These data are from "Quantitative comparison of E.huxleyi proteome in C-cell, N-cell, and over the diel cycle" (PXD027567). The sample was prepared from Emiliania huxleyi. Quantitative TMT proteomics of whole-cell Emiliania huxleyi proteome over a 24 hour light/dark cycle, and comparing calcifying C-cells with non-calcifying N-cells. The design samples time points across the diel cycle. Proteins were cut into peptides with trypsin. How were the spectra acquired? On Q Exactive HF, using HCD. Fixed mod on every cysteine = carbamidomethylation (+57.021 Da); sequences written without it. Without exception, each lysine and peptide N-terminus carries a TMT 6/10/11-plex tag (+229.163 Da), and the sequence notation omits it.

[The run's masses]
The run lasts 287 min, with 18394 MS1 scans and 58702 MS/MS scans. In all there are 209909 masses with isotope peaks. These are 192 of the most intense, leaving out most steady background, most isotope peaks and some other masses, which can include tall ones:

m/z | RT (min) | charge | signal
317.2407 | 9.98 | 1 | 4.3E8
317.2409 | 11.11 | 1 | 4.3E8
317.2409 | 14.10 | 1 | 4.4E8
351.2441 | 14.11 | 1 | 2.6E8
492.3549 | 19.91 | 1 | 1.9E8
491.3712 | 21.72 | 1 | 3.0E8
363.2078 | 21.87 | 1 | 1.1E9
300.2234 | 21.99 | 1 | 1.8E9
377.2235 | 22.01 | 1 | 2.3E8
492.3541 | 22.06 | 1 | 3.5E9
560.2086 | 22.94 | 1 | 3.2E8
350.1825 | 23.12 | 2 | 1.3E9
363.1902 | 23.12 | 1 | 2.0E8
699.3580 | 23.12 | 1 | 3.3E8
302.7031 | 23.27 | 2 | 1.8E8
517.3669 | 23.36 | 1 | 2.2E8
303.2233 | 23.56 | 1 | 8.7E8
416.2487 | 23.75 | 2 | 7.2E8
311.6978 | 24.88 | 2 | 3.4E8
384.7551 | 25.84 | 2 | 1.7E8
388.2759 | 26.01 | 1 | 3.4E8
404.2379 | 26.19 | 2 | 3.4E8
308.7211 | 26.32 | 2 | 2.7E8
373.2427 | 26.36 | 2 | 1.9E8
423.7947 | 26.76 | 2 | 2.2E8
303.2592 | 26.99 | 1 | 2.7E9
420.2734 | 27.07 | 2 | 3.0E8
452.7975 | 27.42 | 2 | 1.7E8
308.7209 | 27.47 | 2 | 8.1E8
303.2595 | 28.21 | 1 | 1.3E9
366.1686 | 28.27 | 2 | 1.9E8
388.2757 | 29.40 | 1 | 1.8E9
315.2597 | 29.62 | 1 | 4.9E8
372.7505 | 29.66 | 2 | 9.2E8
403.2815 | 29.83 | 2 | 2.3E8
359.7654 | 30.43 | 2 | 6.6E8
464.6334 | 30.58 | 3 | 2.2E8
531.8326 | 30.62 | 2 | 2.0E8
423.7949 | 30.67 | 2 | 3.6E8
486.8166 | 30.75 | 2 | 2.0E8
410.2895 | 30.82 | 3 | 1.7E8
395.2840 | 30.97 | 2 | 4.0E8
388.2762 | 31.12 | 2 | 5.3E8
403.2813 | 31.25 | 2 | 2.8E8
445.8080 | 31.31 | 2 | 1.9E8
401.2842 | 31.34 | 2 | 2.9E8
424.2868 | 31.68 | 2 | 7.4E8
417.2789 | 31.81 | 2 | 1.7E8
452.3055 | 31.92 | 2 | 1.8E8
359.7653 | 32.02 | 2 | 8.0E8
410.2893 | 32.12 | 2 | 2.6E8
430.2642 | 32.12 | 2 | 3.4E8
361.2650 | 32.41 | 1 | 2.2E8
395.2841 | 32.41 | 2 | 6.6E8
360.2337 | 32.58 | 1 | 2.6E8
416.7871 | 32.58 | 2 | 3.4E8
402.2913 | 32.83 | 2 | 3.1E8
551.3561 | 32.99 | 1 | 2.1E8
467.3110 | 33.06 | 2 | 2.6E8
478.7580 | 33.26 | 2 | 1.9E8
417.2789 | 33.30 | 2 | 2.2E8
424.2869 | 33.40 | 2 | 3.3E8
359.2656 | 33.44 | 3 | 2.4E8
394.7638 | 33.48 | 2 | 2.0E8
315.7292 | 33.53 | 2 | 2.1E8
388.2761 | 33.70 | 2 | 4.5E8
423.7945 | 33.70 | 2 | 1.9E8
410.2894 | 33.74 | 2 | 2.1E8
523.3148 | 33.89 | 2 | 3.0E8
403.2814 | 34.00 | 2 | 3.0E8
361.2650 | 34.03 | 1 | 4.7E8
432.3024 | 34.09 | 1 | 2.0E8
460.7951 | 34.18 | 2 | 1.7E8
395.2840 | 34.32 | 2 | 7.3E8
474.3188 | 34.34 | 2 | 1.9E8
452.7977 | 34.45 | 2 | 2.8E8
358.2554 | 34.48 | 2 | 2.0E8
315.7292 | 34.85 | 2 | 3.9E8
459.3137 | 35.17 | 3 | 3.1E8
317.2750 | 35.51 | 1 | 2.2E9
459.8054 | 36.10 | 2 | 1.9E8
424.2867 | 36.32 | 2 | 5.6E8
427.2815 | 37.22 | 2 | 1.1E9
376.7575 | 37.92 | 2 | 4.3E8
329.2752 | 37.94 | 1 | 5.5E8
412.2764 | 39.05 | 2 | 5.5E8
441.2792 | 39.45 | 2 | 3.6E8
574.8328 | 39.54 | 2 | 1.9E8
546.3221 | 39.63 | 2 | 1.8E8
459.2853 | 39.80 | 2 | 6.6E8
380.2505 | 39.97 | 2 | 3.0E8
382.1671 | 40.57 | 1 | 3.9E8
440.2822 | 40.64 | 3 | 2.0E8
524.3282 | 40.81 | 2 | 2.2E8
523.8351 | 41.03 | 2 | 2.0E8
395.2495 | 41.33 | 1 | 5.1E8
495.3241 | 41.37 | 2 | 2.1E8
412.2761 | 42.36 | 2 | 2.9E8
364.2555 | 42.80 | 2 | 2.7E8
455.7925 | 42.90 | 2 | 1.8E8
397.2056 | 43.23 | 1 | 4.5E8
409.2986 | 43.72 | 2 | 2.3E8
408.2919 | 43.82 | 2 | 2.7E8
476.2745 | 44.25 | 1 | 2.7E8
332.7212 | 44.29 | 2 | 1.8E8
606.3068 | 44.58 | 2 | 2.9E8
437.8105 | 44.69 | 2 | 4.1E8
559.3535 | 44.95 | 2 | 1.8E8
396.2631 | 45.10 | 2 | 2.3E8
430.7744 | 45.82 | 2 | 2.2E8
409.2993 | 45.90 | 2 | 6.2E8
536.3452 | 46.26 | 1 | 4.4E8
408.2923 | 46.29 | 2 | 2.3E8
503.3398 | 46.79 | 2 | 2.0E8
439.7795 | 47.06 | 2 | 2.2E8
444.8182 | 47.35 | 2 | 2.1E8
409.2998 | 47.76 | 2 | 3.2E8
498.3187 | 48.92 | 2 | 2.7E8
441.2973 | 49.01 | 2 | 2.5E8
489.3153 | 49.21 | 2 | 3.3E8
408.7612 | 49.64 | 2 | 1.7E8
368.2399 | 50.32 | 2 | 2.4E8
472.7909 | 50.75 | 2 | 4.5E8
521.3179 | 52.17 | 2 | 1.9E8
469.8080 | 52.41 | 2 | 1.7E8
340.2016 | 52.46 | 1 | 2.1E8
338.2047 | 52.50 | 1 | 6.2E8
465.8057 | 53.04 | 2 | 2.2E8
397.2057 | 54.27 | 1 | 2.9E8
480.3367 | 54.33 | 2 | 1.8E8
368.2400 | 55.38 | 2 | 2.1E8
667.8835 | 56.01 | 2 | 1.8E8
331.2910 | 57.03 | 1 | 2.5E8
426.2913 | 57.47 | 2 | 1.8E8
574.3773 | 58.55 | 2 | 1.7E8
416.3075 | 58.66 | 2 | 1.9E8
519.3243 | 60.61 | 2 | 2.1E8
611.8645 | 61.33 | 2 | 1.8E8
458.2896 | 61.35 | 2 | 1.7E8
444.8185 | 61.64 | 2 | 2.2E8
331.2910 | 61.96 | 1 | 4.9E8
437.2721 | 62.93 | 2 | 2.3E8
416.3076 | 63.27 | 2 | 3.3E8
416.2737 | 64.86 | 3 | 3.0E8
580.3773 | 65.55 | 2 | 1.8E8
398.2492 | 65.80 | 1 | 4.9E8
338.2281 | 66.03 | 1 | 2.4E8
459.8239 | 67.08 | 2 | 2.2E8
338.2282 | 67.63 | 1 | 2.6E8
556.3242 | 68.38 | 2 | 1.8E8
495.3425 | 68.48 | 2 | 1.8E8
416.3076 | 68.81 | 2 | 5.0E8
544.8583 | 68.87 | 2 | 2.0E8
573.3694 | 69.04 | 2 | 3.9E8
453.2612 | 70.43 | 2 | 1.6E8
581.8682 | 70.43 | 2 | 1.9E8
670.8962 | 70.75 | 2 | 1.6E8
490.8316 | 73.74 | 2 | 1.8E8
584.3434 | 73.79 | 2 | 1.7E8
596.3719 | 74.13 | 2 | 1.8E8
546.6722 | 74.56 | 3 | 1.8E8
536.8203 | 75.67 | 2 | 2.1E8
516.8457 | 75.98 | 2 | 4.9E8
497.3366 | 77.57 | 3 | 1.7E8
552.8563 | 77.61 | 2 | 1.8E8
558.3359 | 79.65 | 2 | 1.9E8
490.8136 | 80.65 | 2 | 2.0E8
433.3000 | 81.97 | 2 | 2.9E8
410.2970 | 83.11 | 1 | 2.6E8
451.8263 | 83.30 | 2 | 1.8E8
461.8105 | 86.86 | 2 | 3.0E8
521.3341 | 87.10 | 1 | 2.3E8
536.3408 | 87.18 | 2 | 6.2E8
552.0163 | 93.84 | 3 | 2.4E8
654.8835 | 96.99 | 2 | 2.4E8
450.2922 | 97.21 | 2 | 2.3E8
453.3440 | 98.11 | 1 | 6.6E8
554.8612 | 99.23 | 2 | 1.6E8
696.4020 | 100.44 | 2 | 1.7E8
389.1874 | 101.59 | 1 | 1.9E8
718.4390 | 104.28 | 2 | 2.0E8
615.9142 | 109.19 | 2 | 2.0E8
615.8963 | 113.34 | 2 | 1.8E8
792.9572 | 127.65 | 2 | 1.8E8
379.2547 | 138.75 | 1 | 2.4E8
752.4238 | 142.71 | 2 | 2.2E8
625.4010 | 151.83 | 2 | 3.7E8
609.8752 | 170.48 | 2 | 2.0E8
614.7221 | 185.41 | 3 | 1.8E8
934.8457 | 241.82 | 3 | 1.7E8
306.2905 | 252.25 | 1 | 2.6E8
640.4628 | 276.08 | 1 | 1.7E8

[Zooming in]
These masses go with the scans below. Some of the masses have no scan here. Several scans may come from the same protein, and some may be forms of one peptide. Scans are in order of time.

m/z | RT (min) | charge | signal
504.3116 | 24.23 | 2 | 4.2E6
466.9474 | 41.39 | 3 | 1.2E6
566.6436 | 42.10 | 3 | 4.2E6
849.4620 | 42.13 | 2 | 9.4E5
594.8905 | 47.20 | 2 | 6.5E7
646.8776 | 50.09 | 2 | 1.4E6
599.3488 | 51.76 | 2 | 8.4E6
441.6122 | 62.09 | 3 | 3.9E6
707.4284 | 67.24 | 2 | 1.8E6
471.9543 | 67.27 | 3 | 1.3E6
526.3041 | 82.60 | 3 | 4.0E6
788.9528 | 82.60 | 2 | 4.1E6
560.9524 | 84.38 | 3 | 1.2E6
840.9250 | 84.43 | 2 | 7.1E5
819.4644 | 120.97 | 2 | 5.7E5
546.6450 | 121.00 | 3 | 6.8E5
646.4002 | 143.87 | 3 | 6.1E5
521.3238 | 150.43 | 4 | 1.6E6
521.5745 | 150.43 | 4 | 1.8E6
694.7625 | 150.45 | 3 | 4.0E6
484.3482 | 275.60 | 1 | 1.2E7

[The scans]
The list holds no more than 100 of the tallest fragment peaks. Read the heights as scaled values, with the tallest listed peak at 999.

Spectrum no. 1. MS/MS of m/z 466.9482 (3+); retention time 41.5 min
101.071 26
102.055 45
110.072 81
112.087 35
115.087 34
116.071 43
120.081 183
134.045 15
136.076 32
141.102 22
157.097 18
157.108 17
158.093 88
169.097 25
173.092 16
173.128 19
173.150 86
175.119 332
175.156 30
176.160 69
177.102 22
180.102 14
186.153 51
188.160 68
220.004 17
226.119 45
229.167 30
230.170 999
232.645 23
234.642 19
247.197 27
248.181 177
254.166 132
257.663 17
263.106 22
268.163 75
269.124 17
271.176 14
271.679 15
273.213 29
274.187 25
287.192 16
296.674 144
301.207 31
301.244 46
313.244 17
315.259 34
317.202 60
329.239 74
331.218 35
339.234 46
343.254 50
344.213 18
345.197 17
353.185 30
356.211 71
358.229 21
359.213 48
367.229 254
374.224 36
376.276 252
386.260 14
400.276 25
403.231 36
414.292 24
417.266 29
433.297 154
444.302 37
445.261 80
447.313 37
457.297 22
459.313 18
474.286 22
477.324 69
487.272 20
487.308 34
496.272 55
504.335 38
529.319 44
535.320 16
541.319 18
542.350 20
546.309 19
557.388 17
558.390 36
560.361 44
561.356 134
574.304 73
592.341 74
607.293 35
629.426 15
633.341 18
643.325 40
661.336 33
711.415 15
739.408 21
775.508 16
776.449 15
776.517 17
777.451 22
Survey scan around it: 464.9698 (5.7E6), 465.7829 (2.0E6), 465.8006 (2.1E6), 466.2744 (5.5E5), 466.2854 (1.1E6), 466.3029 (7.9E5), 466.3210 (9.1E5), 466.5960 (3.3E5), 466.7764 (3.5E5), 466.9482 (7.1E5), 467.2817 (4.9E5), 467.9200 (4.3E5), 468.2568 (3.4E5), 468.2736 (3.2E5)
Top hit: HPAGFVGAGK
Est. probability: 99%
Competing matches: none
Peak labels:
- 376.276: y1
- 433.297: y2
- 504.335: y3
- 561.356: y4
- 367.229: b1
- 232.645: b2++
- 535.320: b3
- 268.163: b3++
- 592.341: b4
- 296.674: b4++
- 739.408: b5
- 487.308: y3-NH3
- 339.234: a1
- 711.415: a5
- 226.119: internal-PAG
- 110.072: imm H
- 120.081: imm F
- 230.170: cleaved tag

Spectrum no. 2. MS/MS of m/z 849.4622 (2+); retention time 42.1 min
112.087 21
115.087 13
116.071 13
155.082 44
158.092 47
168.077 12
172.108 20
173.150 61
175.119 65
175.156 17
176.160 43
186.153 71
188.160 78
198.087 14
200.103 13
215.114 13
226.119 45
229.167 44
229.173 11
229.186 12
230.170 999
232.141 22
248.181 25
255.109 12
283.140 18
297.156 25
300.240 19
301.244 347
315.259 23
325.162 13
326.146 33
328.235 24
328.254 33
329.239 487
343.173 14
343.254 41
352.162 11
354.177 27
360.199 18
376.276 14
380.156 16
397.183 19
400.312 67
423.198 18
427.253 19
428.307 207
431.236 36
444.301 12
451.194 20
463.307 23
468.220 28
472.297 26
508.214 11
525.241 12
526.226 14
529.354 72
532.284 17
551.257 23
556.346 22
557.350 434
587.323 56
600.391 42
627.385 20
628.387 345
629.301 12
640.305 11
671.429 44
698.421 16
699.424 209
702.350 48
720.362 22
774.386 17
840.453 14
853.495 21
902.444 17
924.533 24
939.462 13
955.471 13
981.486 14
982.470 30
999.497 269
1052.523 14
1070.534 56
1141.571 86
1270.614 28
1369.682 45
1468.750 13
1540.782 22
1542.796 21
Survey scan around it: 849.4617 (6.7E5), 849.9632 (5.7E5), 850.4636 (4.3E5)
Top hit: VVEAAPGAAGNTAQGR
Est. probability: 99%
Competing matches: none
Peak labels:
- 175.119: y1
- 232.141: y2
- 360.199: y3
- 431.236: y4
- 532.284: y5
- 774.386: y8
- 902.444: y10
- 999.497: y11
- 1070.534: y12
- 1141.571: y13
- 1270.614: y14
- 1369.682: y15
- 329.239: b1
- 428.307: b2
- 557.350: b3
- 628.387: b4
- 699.424: b5
- 853.495: b7
- 924.533: b8
- 158.092: y1-NH3
- 215.114: y2-NH3
- 343.173: y3-NH3
- 629.301: y6-NH3
- 981.486: y11-H2O
- 982.470: y11-NH3
- 1052.523: y12-H2O
- 301.244: a1
- 400.312: a2
- 529.354: a3
- 600.391: a4
- 671.429: a5
- 840.453: prec-H2O++
- 155.082: internal-PG
- 172.108: internal-AQ-CO
- 200.103: internal-AQ
- 226.119: internal-APG
- 297.156: internal-AAPG
- 354.177: internal-PGAAG
- 468.220: internal-PGAAGN
- 112.087: imm R-NH3
- 230.170: cleaved tag

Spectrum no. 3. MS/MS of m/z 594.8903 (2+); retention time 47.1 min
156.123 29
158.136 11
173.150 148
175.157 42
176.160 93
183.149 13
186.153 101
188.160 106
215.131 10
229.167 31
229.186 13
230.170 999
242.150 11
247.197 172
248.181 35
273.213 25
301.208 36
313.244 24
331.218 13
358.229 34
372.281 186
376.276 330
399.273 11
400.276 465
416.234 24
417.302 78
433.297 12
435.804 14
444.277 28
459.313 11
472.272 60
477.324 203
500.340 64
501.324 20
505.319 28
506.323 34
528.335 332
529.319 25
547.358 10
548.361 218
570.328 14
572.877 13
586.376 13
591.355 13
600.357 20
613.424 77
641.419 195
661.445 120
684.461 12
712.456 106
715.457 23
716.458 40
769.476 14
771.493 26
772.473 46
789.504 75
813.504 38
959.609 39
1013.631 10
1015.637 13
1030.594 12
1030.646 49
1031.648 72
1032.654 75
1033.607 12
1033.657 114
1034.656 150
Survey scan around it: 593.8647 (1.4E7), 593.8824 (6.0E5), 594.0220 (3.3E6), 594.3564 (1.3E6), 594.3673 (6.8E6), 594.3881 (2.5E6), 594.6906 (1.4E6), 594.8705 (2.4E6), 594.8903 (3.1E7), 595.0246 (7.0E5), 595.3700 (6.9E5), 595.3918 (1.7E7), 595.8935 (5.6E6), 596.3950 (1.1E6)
Top hit: AVAGIATK
Est. probability: 40%
Competing matches: AVAGITAK [5%]; another sequence or form [55%]
Peak labels (best match):
- 376.276: y1
- 477.324: y2
- 548.361: y3
- 661.445: y4
- 789.504: y6
- 301.208: b1
- 400.276: b2
- 528.335: b4
- 641.419: b5
- 712.456: b6
- 813.504: b7
- 459.313: y2-H2O
- 771.493: y6-H2O
- 772.473: y6-NH3
- 273.213: a1
- 372.281: a2
- 500.340: a4
- 613.424: a5
- 684.461: a6
- 586.376: prec-NH3++
- 242.150: internal-AGI
- 230.170: cleaved tag

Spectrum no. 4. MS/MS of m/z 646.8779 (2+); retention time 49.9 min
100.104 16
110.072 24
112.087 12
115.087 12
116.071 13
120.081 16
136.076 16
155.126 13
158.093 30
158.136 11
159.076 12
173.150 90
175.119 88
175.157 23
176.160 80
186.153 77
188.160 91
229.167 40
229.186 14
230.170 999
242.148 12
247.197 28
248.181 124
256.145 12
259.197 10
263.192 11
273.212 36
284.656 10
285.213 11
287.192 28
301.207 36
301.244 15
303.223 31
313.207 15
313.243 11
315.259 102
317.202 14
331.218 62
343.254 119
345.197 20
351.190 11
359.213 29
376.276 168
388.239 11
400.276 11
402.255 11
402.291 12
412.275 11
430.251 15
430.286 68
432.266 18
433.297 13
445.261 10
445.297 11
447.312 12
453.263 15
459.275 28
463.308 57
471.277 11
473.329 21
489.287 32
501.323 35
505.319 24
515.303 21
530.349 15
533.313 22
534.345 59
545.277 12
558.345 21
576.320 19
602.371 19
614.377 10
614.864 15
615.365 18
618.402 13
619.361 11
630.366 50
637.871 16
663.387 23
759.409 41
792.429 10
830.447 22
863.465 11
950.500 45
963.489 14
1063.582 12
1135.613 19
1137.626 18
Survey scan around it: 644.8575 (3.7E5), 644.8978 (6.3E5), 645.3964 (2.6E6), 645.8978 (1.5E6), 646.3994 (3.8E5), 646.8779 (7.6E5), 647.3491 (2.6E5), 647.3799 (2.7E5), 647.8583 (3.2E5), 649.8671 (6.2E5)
Top hit: LSAEEASK
Est. probability: 99%
Competing matches: none
Peak labels:
- 376.276: y1
- 463.308: y2
- 534.345: y3
- 663.387: y4
- 792.429: y5
- 863.465: y6
- 950.500: y7
- 343.254: b1
- 430.286: b2
- 501.323: b3
- 630.366: b4
- 759.409: b5
- 830.447: b6
- 445.297: y2-H2O
- 412.275: b2-H2O
- 315.259: a1
- 402.291: a2
- 473.329: a3
- 602.371: a4
- 637.871: prec-H2O++
- 230.170: cleaved tag

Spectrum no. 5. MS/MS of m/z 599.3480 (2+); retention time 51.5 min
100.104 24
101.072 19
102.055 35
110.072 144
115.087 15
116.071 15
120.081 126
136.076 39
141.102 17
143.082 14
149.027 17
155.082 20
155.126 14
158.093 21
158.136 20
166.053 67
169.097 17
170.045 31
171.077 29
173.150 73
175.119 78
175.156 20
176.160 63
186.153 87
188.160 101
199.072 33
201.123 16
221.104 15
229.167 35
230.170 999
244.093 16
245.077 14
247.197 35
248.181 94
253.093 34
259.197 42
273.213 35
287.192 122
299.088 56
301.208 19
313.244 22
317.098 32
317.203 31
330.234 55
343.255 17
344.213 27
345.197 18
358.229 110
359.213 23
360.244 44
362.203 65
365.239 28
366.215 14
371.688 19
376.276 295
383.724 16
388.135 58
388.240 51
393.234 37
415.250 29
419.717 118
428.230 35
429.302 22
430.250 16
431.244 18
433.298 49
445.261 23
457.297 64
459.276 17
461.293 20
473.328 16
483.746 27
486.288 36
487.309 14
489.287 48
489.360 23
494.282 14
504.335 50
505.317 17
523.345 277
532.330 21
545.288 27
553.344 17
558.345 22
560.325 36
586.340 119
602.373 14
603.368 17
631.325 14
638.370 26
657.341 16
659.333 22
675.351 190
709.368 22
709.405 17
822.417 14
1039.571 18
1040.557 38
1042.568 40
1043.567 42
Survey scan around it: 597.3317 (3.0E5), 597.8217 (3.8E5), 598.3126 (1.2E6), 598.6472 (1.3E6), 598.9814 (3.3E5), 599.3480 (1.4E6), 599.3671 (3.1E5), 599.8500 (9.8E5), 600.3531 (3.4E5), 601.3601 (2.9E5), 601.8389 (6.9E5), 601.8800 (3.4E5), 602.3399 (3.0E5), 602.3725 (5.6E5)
Top hit: GTTADFK
Est. probability: 99%
Competing matches: none
Peak labels:
- 376.276: y1
- 523.345: y2
- 638.370: y3
- 709.405: y4
- 287.192: b1
- 388.240: b2
- 489.287: b3
- 560.325: b4
- 675.351: b5
- 822.417: b6
- 657.341: b5-H2O
- 259.197: a1
- 360.244: a2
- 461.293: a3
- 532.330: a4
- 120.081: imm F
- 230.170: cleaved tag

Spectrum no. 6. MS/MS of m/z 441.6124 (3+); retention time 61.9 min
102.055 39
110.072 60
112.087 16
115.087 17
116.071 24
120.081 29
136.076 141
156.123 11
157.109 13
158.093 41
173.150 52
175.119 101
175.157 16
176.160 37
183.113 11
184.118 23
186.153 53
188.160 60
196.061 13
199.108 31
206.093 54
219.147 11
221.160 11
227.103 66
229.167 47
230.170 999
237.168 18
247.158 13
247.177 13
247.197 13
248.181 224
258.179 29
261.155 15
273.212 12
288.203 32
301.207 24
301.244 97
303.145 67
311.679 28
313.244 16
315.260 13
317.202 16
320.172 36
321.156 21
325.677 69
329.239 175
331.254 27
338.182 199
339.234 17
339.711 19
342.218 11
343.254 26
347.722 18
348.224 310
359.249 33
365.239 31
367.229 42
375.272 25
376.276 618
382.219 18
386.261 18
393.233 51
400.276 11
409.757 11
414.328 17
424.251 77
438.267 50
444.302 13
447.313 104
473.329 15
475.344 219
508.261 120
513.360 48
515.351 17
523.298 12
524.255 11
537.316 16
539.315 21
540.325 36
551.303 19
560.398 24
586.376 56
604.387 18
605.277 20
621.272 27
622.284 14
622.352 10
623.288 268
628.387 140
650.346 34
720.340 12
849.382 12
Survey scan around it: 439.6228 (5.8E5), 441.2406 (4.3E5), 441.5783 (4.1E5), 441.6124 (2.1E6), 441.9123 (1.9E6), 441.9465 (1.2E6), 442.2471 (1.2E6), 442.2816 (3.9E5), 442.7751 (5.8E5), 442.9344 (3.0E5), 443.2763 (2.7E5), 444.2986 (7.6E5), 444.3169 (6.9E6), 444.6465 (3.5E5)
Top hit: HGPELLAK
Est. probability: 99%
Competing matches: none
Peak labels:
- 376.276: y1
- 447.313: y2
- 560.398: y3
- 367.229: b1
- 184.118: b1++
- 424.251: b2
- 261.155: b3++
- 650.346: b4
- 325.677: b4++
- 382.219: b5++
- 359.249: y1-NH3
- 339.234: a1
- 622.352: a4
- 102.055: imm E
- 110.072: imm H
- 230.170: cleaved tag

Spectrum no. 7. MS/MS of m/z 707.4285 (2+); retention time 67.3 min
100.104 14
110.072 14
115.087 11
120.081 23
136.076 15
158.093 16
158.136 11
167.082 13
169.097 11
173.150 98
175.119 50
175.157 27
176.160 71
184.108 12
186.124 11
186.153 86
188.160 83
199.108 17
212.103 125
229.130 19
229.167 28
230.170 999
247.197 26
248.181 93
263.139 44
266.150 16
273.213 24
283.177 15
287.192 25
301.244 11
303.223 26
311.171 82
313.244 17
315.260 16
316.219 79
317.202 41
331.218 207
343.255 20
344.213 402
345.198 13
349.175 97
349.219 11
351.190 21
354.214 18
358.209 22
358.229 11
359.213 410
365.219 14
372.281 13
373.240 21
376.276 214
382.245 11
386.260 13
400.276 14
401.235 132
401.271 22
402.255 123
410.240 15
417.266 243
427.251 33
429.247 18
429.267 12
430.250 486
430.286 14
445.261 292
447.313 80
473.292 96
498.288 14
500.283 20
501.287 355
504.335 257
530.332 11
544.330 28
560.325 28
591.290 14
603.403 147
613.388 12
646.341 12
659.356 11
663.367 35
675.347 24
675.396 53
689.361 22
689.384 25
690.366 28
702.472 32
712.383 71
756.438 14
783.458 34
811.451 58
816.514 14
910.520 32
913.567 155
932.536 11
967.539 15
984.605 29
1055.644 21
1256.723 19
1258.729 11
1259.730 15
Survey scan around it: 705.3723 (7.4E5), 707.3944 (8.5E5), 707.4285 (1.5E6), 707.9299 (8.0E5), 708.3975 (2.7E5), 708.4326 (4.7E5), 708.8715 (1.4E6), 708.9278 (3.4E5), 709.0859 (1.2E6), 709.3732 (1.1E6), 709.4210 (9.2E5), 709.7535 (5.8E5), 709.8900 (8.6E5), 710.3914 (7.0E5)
Top hit: EAAPNVVGAK
Est. probability: 99%
Competing matches: none
Peak labels:
- 376.276: y1
- 447.313: y2
- 504.335: y3
- 603.403: y4
- 702.472: y5
- 816.514: y6
- 913.567: y7
- 984.605: y8
- 1055.644: y9
- 359.213: b1
- 430.250: b2
- 501.287: b3
- 712.383: b5
- 811.451: b6
- 910.520: b7
- 967.539: b8
- 430.286: y2-NH3
- 331.218: a1
- 402.255: a2
- 473.292: a3
- 783.458: a6
- 169.097: internal-AP
- 184.108: internal-PN-CO
- 212.103: internal-PN
- 311.171: internal-PNV
- 410.240: internal-PNVV
- 230.170: cleaved tag

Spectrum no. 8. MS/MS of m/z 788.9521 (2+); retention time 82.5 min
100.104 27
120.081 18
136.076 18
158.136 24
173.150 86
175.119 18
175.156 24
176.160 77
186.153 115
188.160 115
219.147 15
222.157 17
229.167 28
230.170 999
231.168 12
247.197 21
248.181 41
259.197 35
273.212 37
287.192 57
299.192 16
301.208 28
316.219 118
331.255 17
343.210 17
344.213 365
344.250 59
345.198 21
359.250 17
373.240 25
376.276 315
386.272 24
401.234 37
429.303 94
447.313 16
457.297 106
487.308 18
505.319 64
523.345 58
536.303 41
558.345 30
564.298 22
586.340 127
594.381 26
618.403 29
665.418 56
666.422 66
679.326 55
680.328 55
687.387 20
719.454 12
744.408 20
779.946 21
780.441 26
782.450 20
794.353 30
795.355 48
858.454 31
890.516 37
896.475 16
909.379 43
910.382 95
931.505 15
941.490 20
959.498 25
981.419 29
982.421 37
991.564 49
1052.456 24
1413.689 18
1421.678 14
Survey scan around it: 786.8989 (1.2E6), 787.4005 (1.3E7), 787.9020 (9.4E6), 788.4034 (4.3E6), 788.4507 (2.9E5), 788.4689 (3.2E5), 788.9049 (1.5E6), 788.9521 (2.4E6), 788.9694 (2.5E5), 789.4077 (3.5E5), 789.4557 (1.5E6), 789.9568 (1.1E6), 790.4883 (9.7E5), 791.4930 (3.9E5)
Top hit: NLETGNTLEK
Est. probability: 99%
Competing matches: none
Peak labels:
- 376.276: y1
- 505.319: y2
- 618.403: y3
- 719.454: y4
- 890.516: y6
- 991.564: y7
- 344.213: b1
- 457.297: b2
- 586.340: b3
- 687.387: b4
- 744.408: b5
- 858.454: b6
- 959.498: b7
- 359.250: y1-NH3
- 487.308: y2-H2O
- 941.490: b7-H2O
- 316.219: a1
- 429.303: a2
- 558.345: a3
- 931.505: a7
- 779.946: prec-H2O++
- 780.441: prec-NH3++
- 230.170: cleaved tag
Likely co-fragmented peptide: GGGYDDDAAFK, 2+, precursor 787.40. Ions: b3 401.234, y2 523.345, b4 564.298, y3 594.381, y4 665.418, b5 679.326, b6 794.353, b7 909.379

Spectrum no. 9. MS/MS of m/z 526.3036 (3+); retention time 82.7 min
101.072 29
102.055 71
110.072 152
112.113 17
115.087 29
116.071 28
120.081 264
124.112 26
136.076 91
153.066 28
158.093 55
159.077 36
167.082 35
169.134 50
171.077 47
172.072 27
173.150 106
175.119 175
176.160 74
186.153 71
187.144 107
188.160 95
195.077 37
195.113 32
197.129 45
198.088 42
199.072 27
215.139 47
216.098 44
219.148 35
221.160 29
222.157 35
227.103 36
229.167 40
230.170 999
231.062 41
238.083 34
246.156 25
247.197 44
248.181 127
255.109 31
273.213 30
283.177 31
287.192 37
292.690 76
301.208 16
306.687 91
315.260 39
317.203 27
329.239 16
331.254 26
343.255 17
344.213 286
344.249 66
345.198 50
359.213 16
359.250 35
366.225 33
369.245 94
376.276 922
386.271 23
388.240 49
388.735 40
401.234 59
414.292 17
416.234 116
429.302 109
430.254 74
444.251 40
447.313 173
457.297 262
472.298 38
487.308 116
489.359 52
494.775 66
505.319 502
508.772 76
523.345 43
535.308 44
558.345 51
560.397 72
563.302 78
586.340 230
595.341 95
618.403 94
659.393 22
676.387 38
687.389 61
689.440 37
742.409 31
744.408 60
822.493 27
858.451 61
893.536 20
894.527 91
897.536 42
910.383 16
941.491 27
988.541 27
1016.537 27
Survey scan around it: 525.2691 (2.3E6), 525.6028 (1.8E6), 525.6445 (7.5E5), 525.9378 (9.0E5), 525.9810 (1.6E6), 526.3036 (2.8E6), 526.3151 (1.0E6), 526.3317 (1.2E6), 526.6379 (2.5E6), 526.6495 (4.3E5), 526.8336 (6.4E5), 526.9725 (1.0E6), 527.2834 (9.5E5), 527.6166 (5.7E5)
Same neutral mass as scan 8, at another charge and at about the same time. Recurring here: scan 8's b2, b3, b4, b5, b6, y1, y2 and y3.
Top hit: NLETGNTLEK
Est. probability: 99%
Competing matches: none
Peak labels:
- 376.276: y1
- 505.319: y2
- 618.403: y3
- 344.213: b1
- 457.297: b2
- 586.340: b3
- 687.389: b4
- 744.408: b5
- 858.451: b6
- 359.250: y1-NH3
- 487.308: y2-H2O
- 941.491: b7-H2O
- 429.302: a2
- 558.345: a3
- 659.393: a4
- 102.055: imm E
- 230.170: cleaved tag

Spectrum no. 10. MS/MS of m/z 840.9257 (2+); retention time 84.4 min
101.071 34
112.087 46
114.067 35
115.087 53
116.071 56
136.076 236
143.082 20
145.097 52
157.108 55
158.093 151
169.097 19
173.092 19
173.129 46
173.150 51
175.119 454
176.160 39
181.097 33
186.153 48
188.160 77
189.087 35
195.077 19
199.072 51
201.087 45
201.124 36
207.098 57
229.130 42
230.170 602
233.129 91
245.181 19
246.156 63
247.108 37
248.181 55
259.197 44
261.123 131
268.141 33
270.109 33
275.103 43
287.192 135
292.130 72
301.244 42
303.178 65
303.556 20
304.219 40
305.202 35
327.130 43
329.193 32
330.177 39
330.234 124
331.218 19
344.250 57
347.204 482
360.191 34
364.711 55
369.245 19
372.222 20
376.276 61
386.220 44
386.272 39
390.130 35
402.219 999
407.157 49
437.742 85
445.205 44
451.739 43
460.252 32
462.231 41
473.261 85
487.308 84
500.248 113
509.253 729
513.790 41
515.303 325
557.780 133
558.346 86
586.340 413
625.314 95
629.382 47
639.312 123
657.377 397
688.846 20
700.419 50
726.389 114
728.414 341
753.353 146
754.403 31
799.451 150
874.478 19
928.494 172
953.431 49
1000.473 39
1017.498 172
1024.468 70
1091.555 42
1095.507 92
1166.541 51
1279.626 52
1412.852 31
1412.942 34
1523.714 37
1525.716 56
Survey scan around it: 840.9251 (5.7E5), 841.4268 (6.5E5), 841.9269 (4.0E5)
Top hit: GDLAAAAEYQDTAR
Est. probability: 99%
Competing matches: none
Peak labels:
- 175.119: y1
- 246.156: y2
- 347.204: y3
- 462.231: y4
- 753.353: y6
- 953.431: y8
- 1024.468: y9
- 1095.507: y10
- 1166.541: y11
- 1279.626: y12
- 287.192: b1
- 402.219: b2
- 515.303: b3
- 586.340: b4
- 657.377: b5
- 728.414: b6
- 799.451: b7
- 928.494: b8
- 1091.555: b9
- 157.108: y1-H2O
- 158.093: y1-NH3
- 229.130: y2-NH3
- 329.193: y3-H2O
- 330.177: y3-NH3
- 445.205: y4-NH3
- 259.197: a1
- 487.308: a3
- 558.346: a4
- 629.382: a5
- 700.419: a6
- 115.087: internal-AA-CO
- 143.082: internal-AA
- 145.097: internal-TA-CO
- 173.092: internal-TA
- 201.087: internal-AE
- 292.130: internal-YQ
- 407.157: internal-YQD
- 101.071: imm Q
- 112.087: imm R-NH3
- 136.076: imm Y
- 230.170: cleaved tag

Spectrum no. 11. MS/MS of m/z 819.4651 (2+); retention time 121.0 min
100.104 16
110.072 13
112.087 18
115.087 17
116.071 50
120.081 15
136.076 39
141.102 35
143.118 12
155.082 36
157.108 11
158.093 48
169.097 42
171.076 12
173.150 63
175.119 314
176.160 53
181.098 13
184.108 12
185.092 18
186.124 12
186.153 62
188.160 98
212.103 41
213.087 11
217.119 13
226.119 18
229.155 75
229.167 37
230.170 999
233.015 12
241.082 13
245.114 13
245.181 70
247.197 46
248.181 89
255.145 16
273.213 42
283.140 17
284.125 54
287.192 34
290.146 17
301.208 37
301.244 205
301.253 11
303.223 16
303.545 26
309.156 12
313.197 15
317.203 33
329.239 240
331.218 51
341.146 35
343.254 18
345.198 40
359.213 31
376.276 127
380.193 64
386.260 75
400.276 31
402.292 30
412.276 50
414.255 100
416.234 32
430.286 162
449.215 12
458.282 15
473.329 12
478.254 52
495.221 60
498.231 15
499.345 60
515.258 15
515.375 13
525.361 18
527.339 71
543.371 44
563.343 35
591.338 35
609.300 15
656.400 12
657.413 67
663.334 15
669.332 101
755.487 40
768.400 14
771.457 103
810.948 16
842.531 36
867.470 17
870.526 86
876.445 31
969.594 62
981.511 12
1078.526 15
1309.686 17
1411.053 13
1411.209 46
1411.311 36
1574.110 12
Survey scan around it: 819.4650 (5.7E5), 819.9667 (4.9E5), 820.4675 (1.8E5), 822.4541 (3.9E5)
Top hit: VTINNVVPGGPADR
Est. probability: 99%
Competing matches: none
Peak labels:
- 175.119: y1
- 290.146: y2
- 515.258: y5
- 669.332: y7
- 768.400: y8
- 867.470: y9
- 981.511: y10
- 1309.686: y13
- 329.239: b1
- 430.286: b2
- 543.371: b3
- 657.413: b4
- 771.457: b5
- 870.526: b6
- 969.594: b7
- 157.108: y1-H2O
- 158.093: y1-NH3
- 498.231: y5-NH3
- 1078.526: y11-NH3
- 412.276: b2-H2O
- 525.361: b3-H2O
- 301.244: a1
- 402.292: a2
- 515.375: a3
- 842.531: a6
- 810.948: prec-NH3++
- 212.103: internal-PGG
- 226.119: internal-GPA
- 283.140: internal-GGPA
- 284.125: internal-PAD
- 309.156: internal-PGGP
- 341.146: internal-GPAD
- 380.193: internal-PGGPA
- 495.221: internal-PGGPAD
- 112.087: imm R-NH3
- 230.170: cleaved tag

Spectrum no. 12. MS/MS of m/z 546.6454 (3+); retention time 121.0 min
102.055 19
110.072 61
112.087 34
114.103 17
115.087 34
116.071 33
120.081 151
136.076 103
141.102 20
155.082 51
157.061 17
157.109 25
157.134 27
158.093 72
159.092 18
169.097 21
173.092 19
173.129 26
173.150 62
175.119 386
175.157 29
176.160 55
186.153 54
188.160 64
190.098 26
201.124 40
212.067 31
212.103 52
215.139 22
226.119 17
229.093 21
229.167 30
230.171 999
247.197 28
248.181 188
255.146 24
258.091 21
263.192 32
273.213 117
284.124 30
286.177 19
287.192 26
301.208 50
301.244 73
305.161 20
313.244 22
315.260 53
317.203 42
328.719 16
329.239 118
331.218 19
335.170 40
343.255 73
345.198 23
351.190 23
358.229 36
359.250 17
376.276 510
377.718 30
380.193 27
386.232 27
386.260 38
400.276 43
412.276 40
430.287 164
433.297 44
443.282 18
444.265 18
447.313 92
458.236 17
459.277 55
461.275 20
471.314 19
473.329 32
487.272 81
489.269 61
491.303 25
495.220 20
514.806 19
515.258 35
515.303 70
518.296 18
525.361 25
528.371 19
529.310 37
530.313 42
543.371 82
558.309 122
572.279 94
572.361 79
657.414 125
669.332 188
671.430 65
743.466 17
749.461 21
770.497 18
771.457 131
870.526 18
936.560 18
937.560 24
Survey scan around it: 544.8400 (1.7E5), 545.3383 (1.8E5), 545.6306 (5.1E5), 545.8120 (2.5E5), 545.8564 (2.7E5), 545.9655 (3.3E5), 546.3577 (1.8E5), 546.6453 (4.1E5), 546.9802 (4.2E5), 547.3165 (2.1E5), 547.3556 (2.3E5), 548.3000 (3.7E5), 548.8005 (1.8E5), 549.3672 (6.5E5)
Same neutral mass as scan 11, in a different charge state and at about the same time. The peaks in common include scan 11's b2, b3, b4, b5, b6, y1, y5 and y7.
Top hit: VTINNVVPGGPADR
Est. probability: 99%
Competing matches: none
Peak labels:
- 175.119: y1
- 458.236: y4
- 515.258: y5
- 572.279: y6
- 669.332: y7
- 335.170: y7++
- 329.239: b1
- 430.287: b2
- 543.371: b3
- 657.414: b4
- 771.457: b5
- 870.526: b6
- 157.109: y1-H2O
- 158.093: y1-NH3
- 412.276: b2-H2O
- 525.361: b3-H2O
- 301.244: a1
- 743.466: a5
- 212.103: internal-PGG
- 226.119: internal-GPA
- 284.124: internal-PAD
- 380.193: internal-PGGPA
- 495.220: internal-PGGPAD
- 112.087: imm R-NH3
- 230.171: cleaved tag

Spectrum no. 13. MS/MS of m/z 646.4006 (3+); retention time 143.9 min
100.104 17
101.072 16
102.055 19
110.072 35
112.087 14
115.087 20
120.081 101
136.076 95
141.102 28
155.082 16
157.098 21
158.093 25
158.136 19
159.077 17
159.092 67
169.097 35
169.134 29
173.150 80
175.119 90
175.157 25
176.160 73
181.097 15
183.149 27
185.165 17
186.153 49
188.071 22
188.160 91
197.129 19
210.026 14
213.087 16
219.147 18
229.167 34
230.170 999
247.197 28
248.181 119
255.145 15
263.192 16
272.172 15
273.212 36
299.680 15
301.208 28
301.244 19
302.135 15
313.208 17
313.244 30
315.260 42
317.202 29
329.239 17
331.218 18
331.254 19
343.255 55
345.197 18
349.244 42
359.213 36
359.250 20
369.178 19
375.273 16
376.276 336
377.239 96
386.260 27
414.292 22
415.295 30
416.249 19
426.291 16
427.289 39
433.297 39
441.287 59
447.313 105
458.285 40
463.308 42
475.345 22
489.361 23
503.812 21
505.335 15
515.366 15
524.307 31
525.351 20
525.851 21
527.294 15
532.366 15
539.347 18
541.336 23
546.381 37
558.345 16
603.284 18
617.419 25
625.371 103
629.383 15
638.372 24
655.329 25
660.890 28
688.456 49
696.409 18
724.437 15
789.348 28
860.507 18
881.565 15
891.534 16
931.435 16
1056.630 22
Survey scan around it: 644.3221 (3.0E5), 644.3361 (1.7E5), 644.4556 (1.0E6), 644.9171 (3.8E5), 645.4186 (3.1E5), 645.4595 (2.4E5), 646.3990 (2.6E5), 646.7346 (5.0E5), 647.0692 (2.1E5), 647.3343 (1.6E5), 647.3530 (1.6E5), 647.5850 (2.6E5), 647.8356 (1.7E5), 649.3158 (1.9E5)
Top hit: FFKPVGDAAVAK
Est. probability: 99%
Competing matches: none
Peak labels:
- 376.276: y1
- 447.313: y2
- 546.381: y3
- 617.419: y4
- 688.456: y5
- 860.507: y7
- 1056.630: y9
- 377.239: b1
- 524.307: b2
- 881.565: b3
- 441.287: b3++
- 539.347: b5++
- 625.371: b7++
- 660.890: b8++
- 696.409: b9++
- 359.250: y1-NH3
- 349.244: a1
- 369.178: internal-PVGD
- 120.081: imm F
- 230.170: cleaved tag

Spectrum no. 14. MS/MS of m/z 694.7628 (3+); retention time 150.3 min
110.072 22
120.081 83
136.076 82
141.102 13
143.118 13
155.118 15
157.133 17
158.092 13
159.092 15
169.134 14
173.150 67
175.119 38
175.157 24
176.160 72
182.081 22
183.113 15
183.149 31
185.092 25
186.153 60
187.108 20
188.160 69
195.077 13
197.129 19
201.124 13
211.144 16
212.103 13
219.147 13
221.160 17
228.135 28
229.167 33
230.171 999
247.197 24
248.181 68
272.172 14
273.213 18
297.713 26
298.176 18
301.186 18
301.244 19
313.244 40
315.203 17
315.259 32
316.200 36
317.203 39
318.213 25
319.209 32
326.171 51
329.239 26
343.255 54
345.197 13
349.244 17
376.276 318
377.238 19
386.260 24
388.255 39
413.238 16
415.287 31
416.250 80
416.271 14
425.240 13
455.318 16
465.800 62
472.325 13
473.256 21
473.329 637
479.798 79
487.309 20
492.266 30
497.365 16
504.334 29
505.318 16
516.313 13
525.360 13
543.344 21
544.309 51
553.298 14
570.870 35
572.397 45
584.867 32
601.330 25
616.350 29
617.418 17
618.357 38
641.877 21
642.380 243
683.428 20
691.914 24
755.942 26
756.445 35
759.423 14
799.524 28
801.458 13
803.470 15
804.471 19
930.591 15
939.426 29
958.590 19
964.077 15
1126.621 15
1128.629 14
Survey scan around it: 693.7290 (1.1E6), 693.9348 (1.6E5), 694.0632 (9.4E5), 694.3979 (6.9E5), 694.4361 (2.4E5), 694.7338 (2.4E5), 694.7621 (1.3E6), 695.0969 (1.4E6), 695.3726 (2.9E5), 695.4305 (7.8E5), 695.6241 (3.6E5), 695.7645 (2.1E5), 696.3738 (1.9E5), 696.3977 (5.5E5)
Top hit: WQGKPIDVQVPK
Est. probability: 99%
Competing matches: none
Peak labels:
- 376.276: y1
- 473.329: y2
- 572.397: y3
- 799.524: y5
- 416.250: b1
- 544.309: b2
- 601.330: b3
- 958.590: b4
- 479.798: b4++
- 584.867: b6++
- 642.380: b7++
- 691.914: b8++
- 755.942: b9++
- 455.318: y2-H2O
- 683.428: y4-NH3
- 505.318: y7-H2O++
- 388.255: a1
- 516.313: a2
- 930.591: a4
- 326.171: internal-PID
- 425.240: internal-PIDV
- 543.344: internal-QGK
- 553.298: internal-PIDVQ
- 159.092: imm W
- 230.171: cleaved tag
- 756.445: b9++ isotope

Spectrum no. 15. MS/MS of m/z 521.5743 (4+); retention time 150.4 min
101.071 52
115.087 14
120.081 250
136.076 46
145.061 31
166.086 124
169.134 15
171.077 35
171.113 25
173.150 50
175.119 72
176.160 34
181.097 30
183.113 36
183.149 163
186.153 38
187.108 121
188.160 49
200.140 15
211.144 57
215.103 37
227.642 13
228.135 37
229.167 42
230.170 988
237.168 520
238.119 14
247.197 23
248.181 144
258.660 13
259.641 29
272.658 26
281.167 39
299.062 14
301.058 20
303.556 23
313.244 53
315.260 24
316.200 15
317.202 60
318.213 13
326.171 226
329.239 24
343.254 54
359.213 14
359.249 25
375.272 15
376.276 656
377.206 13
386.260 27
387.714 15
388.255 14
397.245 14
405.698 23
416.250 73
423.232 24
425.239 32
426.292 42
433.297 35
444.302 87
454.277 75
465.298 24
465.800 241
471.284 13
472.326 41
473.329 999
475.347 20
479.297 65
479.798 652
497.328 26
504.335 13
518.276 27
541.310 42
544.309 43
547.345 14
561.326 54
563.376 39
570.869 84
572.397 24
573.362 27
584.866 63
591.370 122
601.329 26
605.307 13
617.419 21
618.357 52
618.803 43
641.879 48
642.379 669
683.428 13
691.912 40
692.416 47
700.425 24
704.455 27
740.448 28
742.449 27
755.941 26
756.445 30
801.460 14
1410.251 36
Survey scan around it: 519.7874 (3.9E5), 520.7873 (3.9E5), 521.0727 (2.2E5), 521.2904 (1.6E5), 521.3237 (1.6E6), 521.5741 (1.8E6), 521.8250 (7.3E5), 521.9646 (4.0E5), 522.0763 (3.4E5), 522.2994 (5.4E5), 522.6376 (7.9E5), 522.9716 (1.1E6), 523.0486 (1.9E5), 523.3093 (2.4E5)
Top hit: WQGKPIDVQVPK as its M+1 isotope
Est. probability: 99%
Competing matches: none
Peak labels:
- 376.276: y1
- 473.329: y2
- 237.168: y2++
- 572.397: y3
- 416.250: b1
- 544.309: b2
- 601.329: b3
- 479.798: b4++
- 584.866: b6++
- 642.379: b7++
- 691.912: b8++
- 755.941: b9++
- 359.249: y1-NH3
- 683.428: y4-NH3
- 471.284: b4-NH3++
- 388.255: a1
- 183.149: internal-PI-CO
- 187.108: internal-DV-CO
- 200.140: internal-VQ-CO
- 211.144: internal-PI
- 215.103: internal-DV
- 228.135: internal-VQ
- 326.171: internal-PID
- 425.239: internal-PIDV
- 101.071: imm Q
- 230.170: cleaved tag
- 692.416: b8++ isotope
- 756.445: b9++ isotope

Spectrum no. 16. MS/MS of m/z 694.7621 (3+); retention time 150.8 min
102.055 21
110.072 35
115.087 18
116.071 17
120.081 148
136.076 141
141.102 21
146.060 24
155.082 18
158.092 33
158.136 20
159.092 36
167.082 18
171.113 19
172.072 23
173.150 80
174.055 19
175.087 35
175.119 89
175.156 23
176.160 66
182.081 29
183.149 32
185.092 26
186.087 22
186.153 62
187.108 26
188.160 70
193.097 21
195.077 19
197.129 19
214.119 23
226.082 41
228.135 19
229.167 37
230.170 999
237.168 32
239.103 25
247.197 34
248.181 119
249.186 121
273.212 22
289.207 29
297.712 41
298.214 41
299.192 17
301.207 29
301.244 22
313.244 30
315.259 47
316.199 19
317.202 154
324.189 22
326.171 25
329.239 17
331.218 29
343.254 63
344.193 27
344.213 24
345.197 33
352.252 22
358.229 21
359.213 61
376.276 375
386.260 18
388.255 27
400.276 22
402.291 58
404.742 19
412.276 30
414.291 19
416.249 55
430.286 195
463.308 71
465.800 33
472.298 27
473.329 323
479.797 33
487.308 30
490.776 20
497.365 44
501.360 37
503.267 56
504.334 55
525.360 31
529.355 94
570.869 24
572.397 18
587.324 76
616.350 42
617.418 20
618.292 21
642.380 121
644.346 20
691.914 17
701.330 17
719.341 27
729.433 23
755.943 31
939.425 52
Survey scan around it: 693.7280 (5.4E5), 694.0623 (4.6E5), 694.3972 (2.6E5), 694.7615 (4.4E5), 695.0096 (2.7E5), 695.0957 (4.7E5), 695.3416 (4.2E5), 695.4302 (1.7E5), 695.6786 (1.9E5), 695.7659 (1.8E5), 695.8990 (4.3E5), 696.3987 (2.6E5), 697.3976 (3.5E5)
Same precursor as scan 14. The peaks in common include scan 14's b1, b4++, b7++, b8++, b9++, y1, y2 and y3.
Top hit: WQGKPIDVQVPK
Est. probability: 99%
Competing matches: none
Peak labels:
- 376.276: y1
- 473.329: y2
- 237.168: y2++
- 572.397: y3
- 416.249: b1
- 479.797: b4++
- 642.380: b7++
- 691.914: b8++
- 755.943: b9++
- 388.255: a1
- 159.092: imm W
- 230.170: cleaved tag

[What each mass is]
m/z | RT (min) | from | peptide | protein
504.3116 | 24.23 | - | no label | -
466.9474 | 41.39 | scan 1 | HPAGFVGAGK | N-acetylneuraminate lyase (A0A7S3SMW6)
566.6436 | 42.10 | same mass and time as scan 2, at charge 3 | VVEAAPGAAGNTAQGR | Elongation factor P (A0A7S3T8P7)
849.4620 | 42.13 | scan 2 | VVEAAPGAAGNTAQGR | Elongation factor P (A0A7S3T8P7)
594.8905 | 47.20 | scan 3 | AVAGIATK (only a guess) | -
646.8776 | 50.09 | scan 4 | LSAEEASK | Carboxyl-terminal processing protease (R1EPF2)
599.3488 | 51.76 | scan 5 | GTTADFK | Elongation factor P (A0A7S3T8P7)
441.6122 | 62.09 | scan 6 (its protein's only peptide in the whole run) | HGPELLAK | O-phosphoseryl-tRNA(Sec) selenium transferase (A0A7S3SP40) (rests on one peptide)
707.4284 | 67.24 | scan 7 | EAAPNVVGAK | N-acetylneuraminate lyase (A0A7S3SMW6)
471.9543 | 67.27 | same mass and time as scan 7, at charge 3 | EAAPNVVGAK | N-acetylneuraminate lyase (A0A7S3SMW6)
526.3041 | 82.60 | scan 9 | NLETGNTLEK | Elongation factor P (A0A7S3T8P7)
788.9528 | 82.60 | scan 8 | NLETGNTLEK | Elongation factor P (A0A7S3T8P7)
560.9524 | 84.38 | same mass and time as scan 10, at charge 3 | GDLAAAAEYQDTAR | N-acetylneuraminate lyase (A0A7S3SMW6)
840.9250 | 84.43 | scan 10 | GDLAAAAEYQDTAR | N-acetylneuraminate lyase (A0A7S3SMW6)
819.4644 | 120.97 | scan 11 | VTINNVVPGGPADR | Carboxyl-terminal processing protease (R1EPF2)
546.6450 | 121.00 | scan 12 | VTINNVVPGGPADR | Carboxyl-terminal processing protease (R1EPF2)
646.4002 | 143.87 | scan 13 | FFKPVGDAAVAK | N-acetylneuraminate lyase (A0A7S3SMW6)
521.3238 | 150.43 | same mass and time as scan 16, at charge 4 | WQGKPIDVQVPK | Elongation factor P (A0A7S3T8P7)
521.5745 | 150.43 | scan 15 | WQGKPIDVQVPK as its M+1 isotope | Elongation factor P (A0A7S3T8P7)
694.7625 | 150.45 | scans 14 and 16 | WQGKPIDVQVPK | Elongation factor P (A0A7S3T8P7)
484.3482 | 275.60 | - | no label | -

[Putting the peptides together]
- Scans 1, 7, 10 and 13: 4 peptides of N-acetylneuraminate lyase (EHUX00137_LOCUS22839, A0A7S3SMW6). These scans cover residues 125-136, 174-183, 245-258 and 267-276 of its 320 residues.
- Scans 2, 5, 8, 9, 14, 15 and 16: 4 peptides of Elongation factor P (EHUX00137_LOCUS34225, A0A7S3T8P7). These scans cover residues 59-65, 100-109, 172-183 and 189-204 of its 240 residues.
- Scans 4, 11 and 12: 2 peptides of Carboxyl-terminal processing protease (EMIHUDRAFT_315400, R1EPF2). These scans cover residues 150-163 and 183-190 of its 409 residues.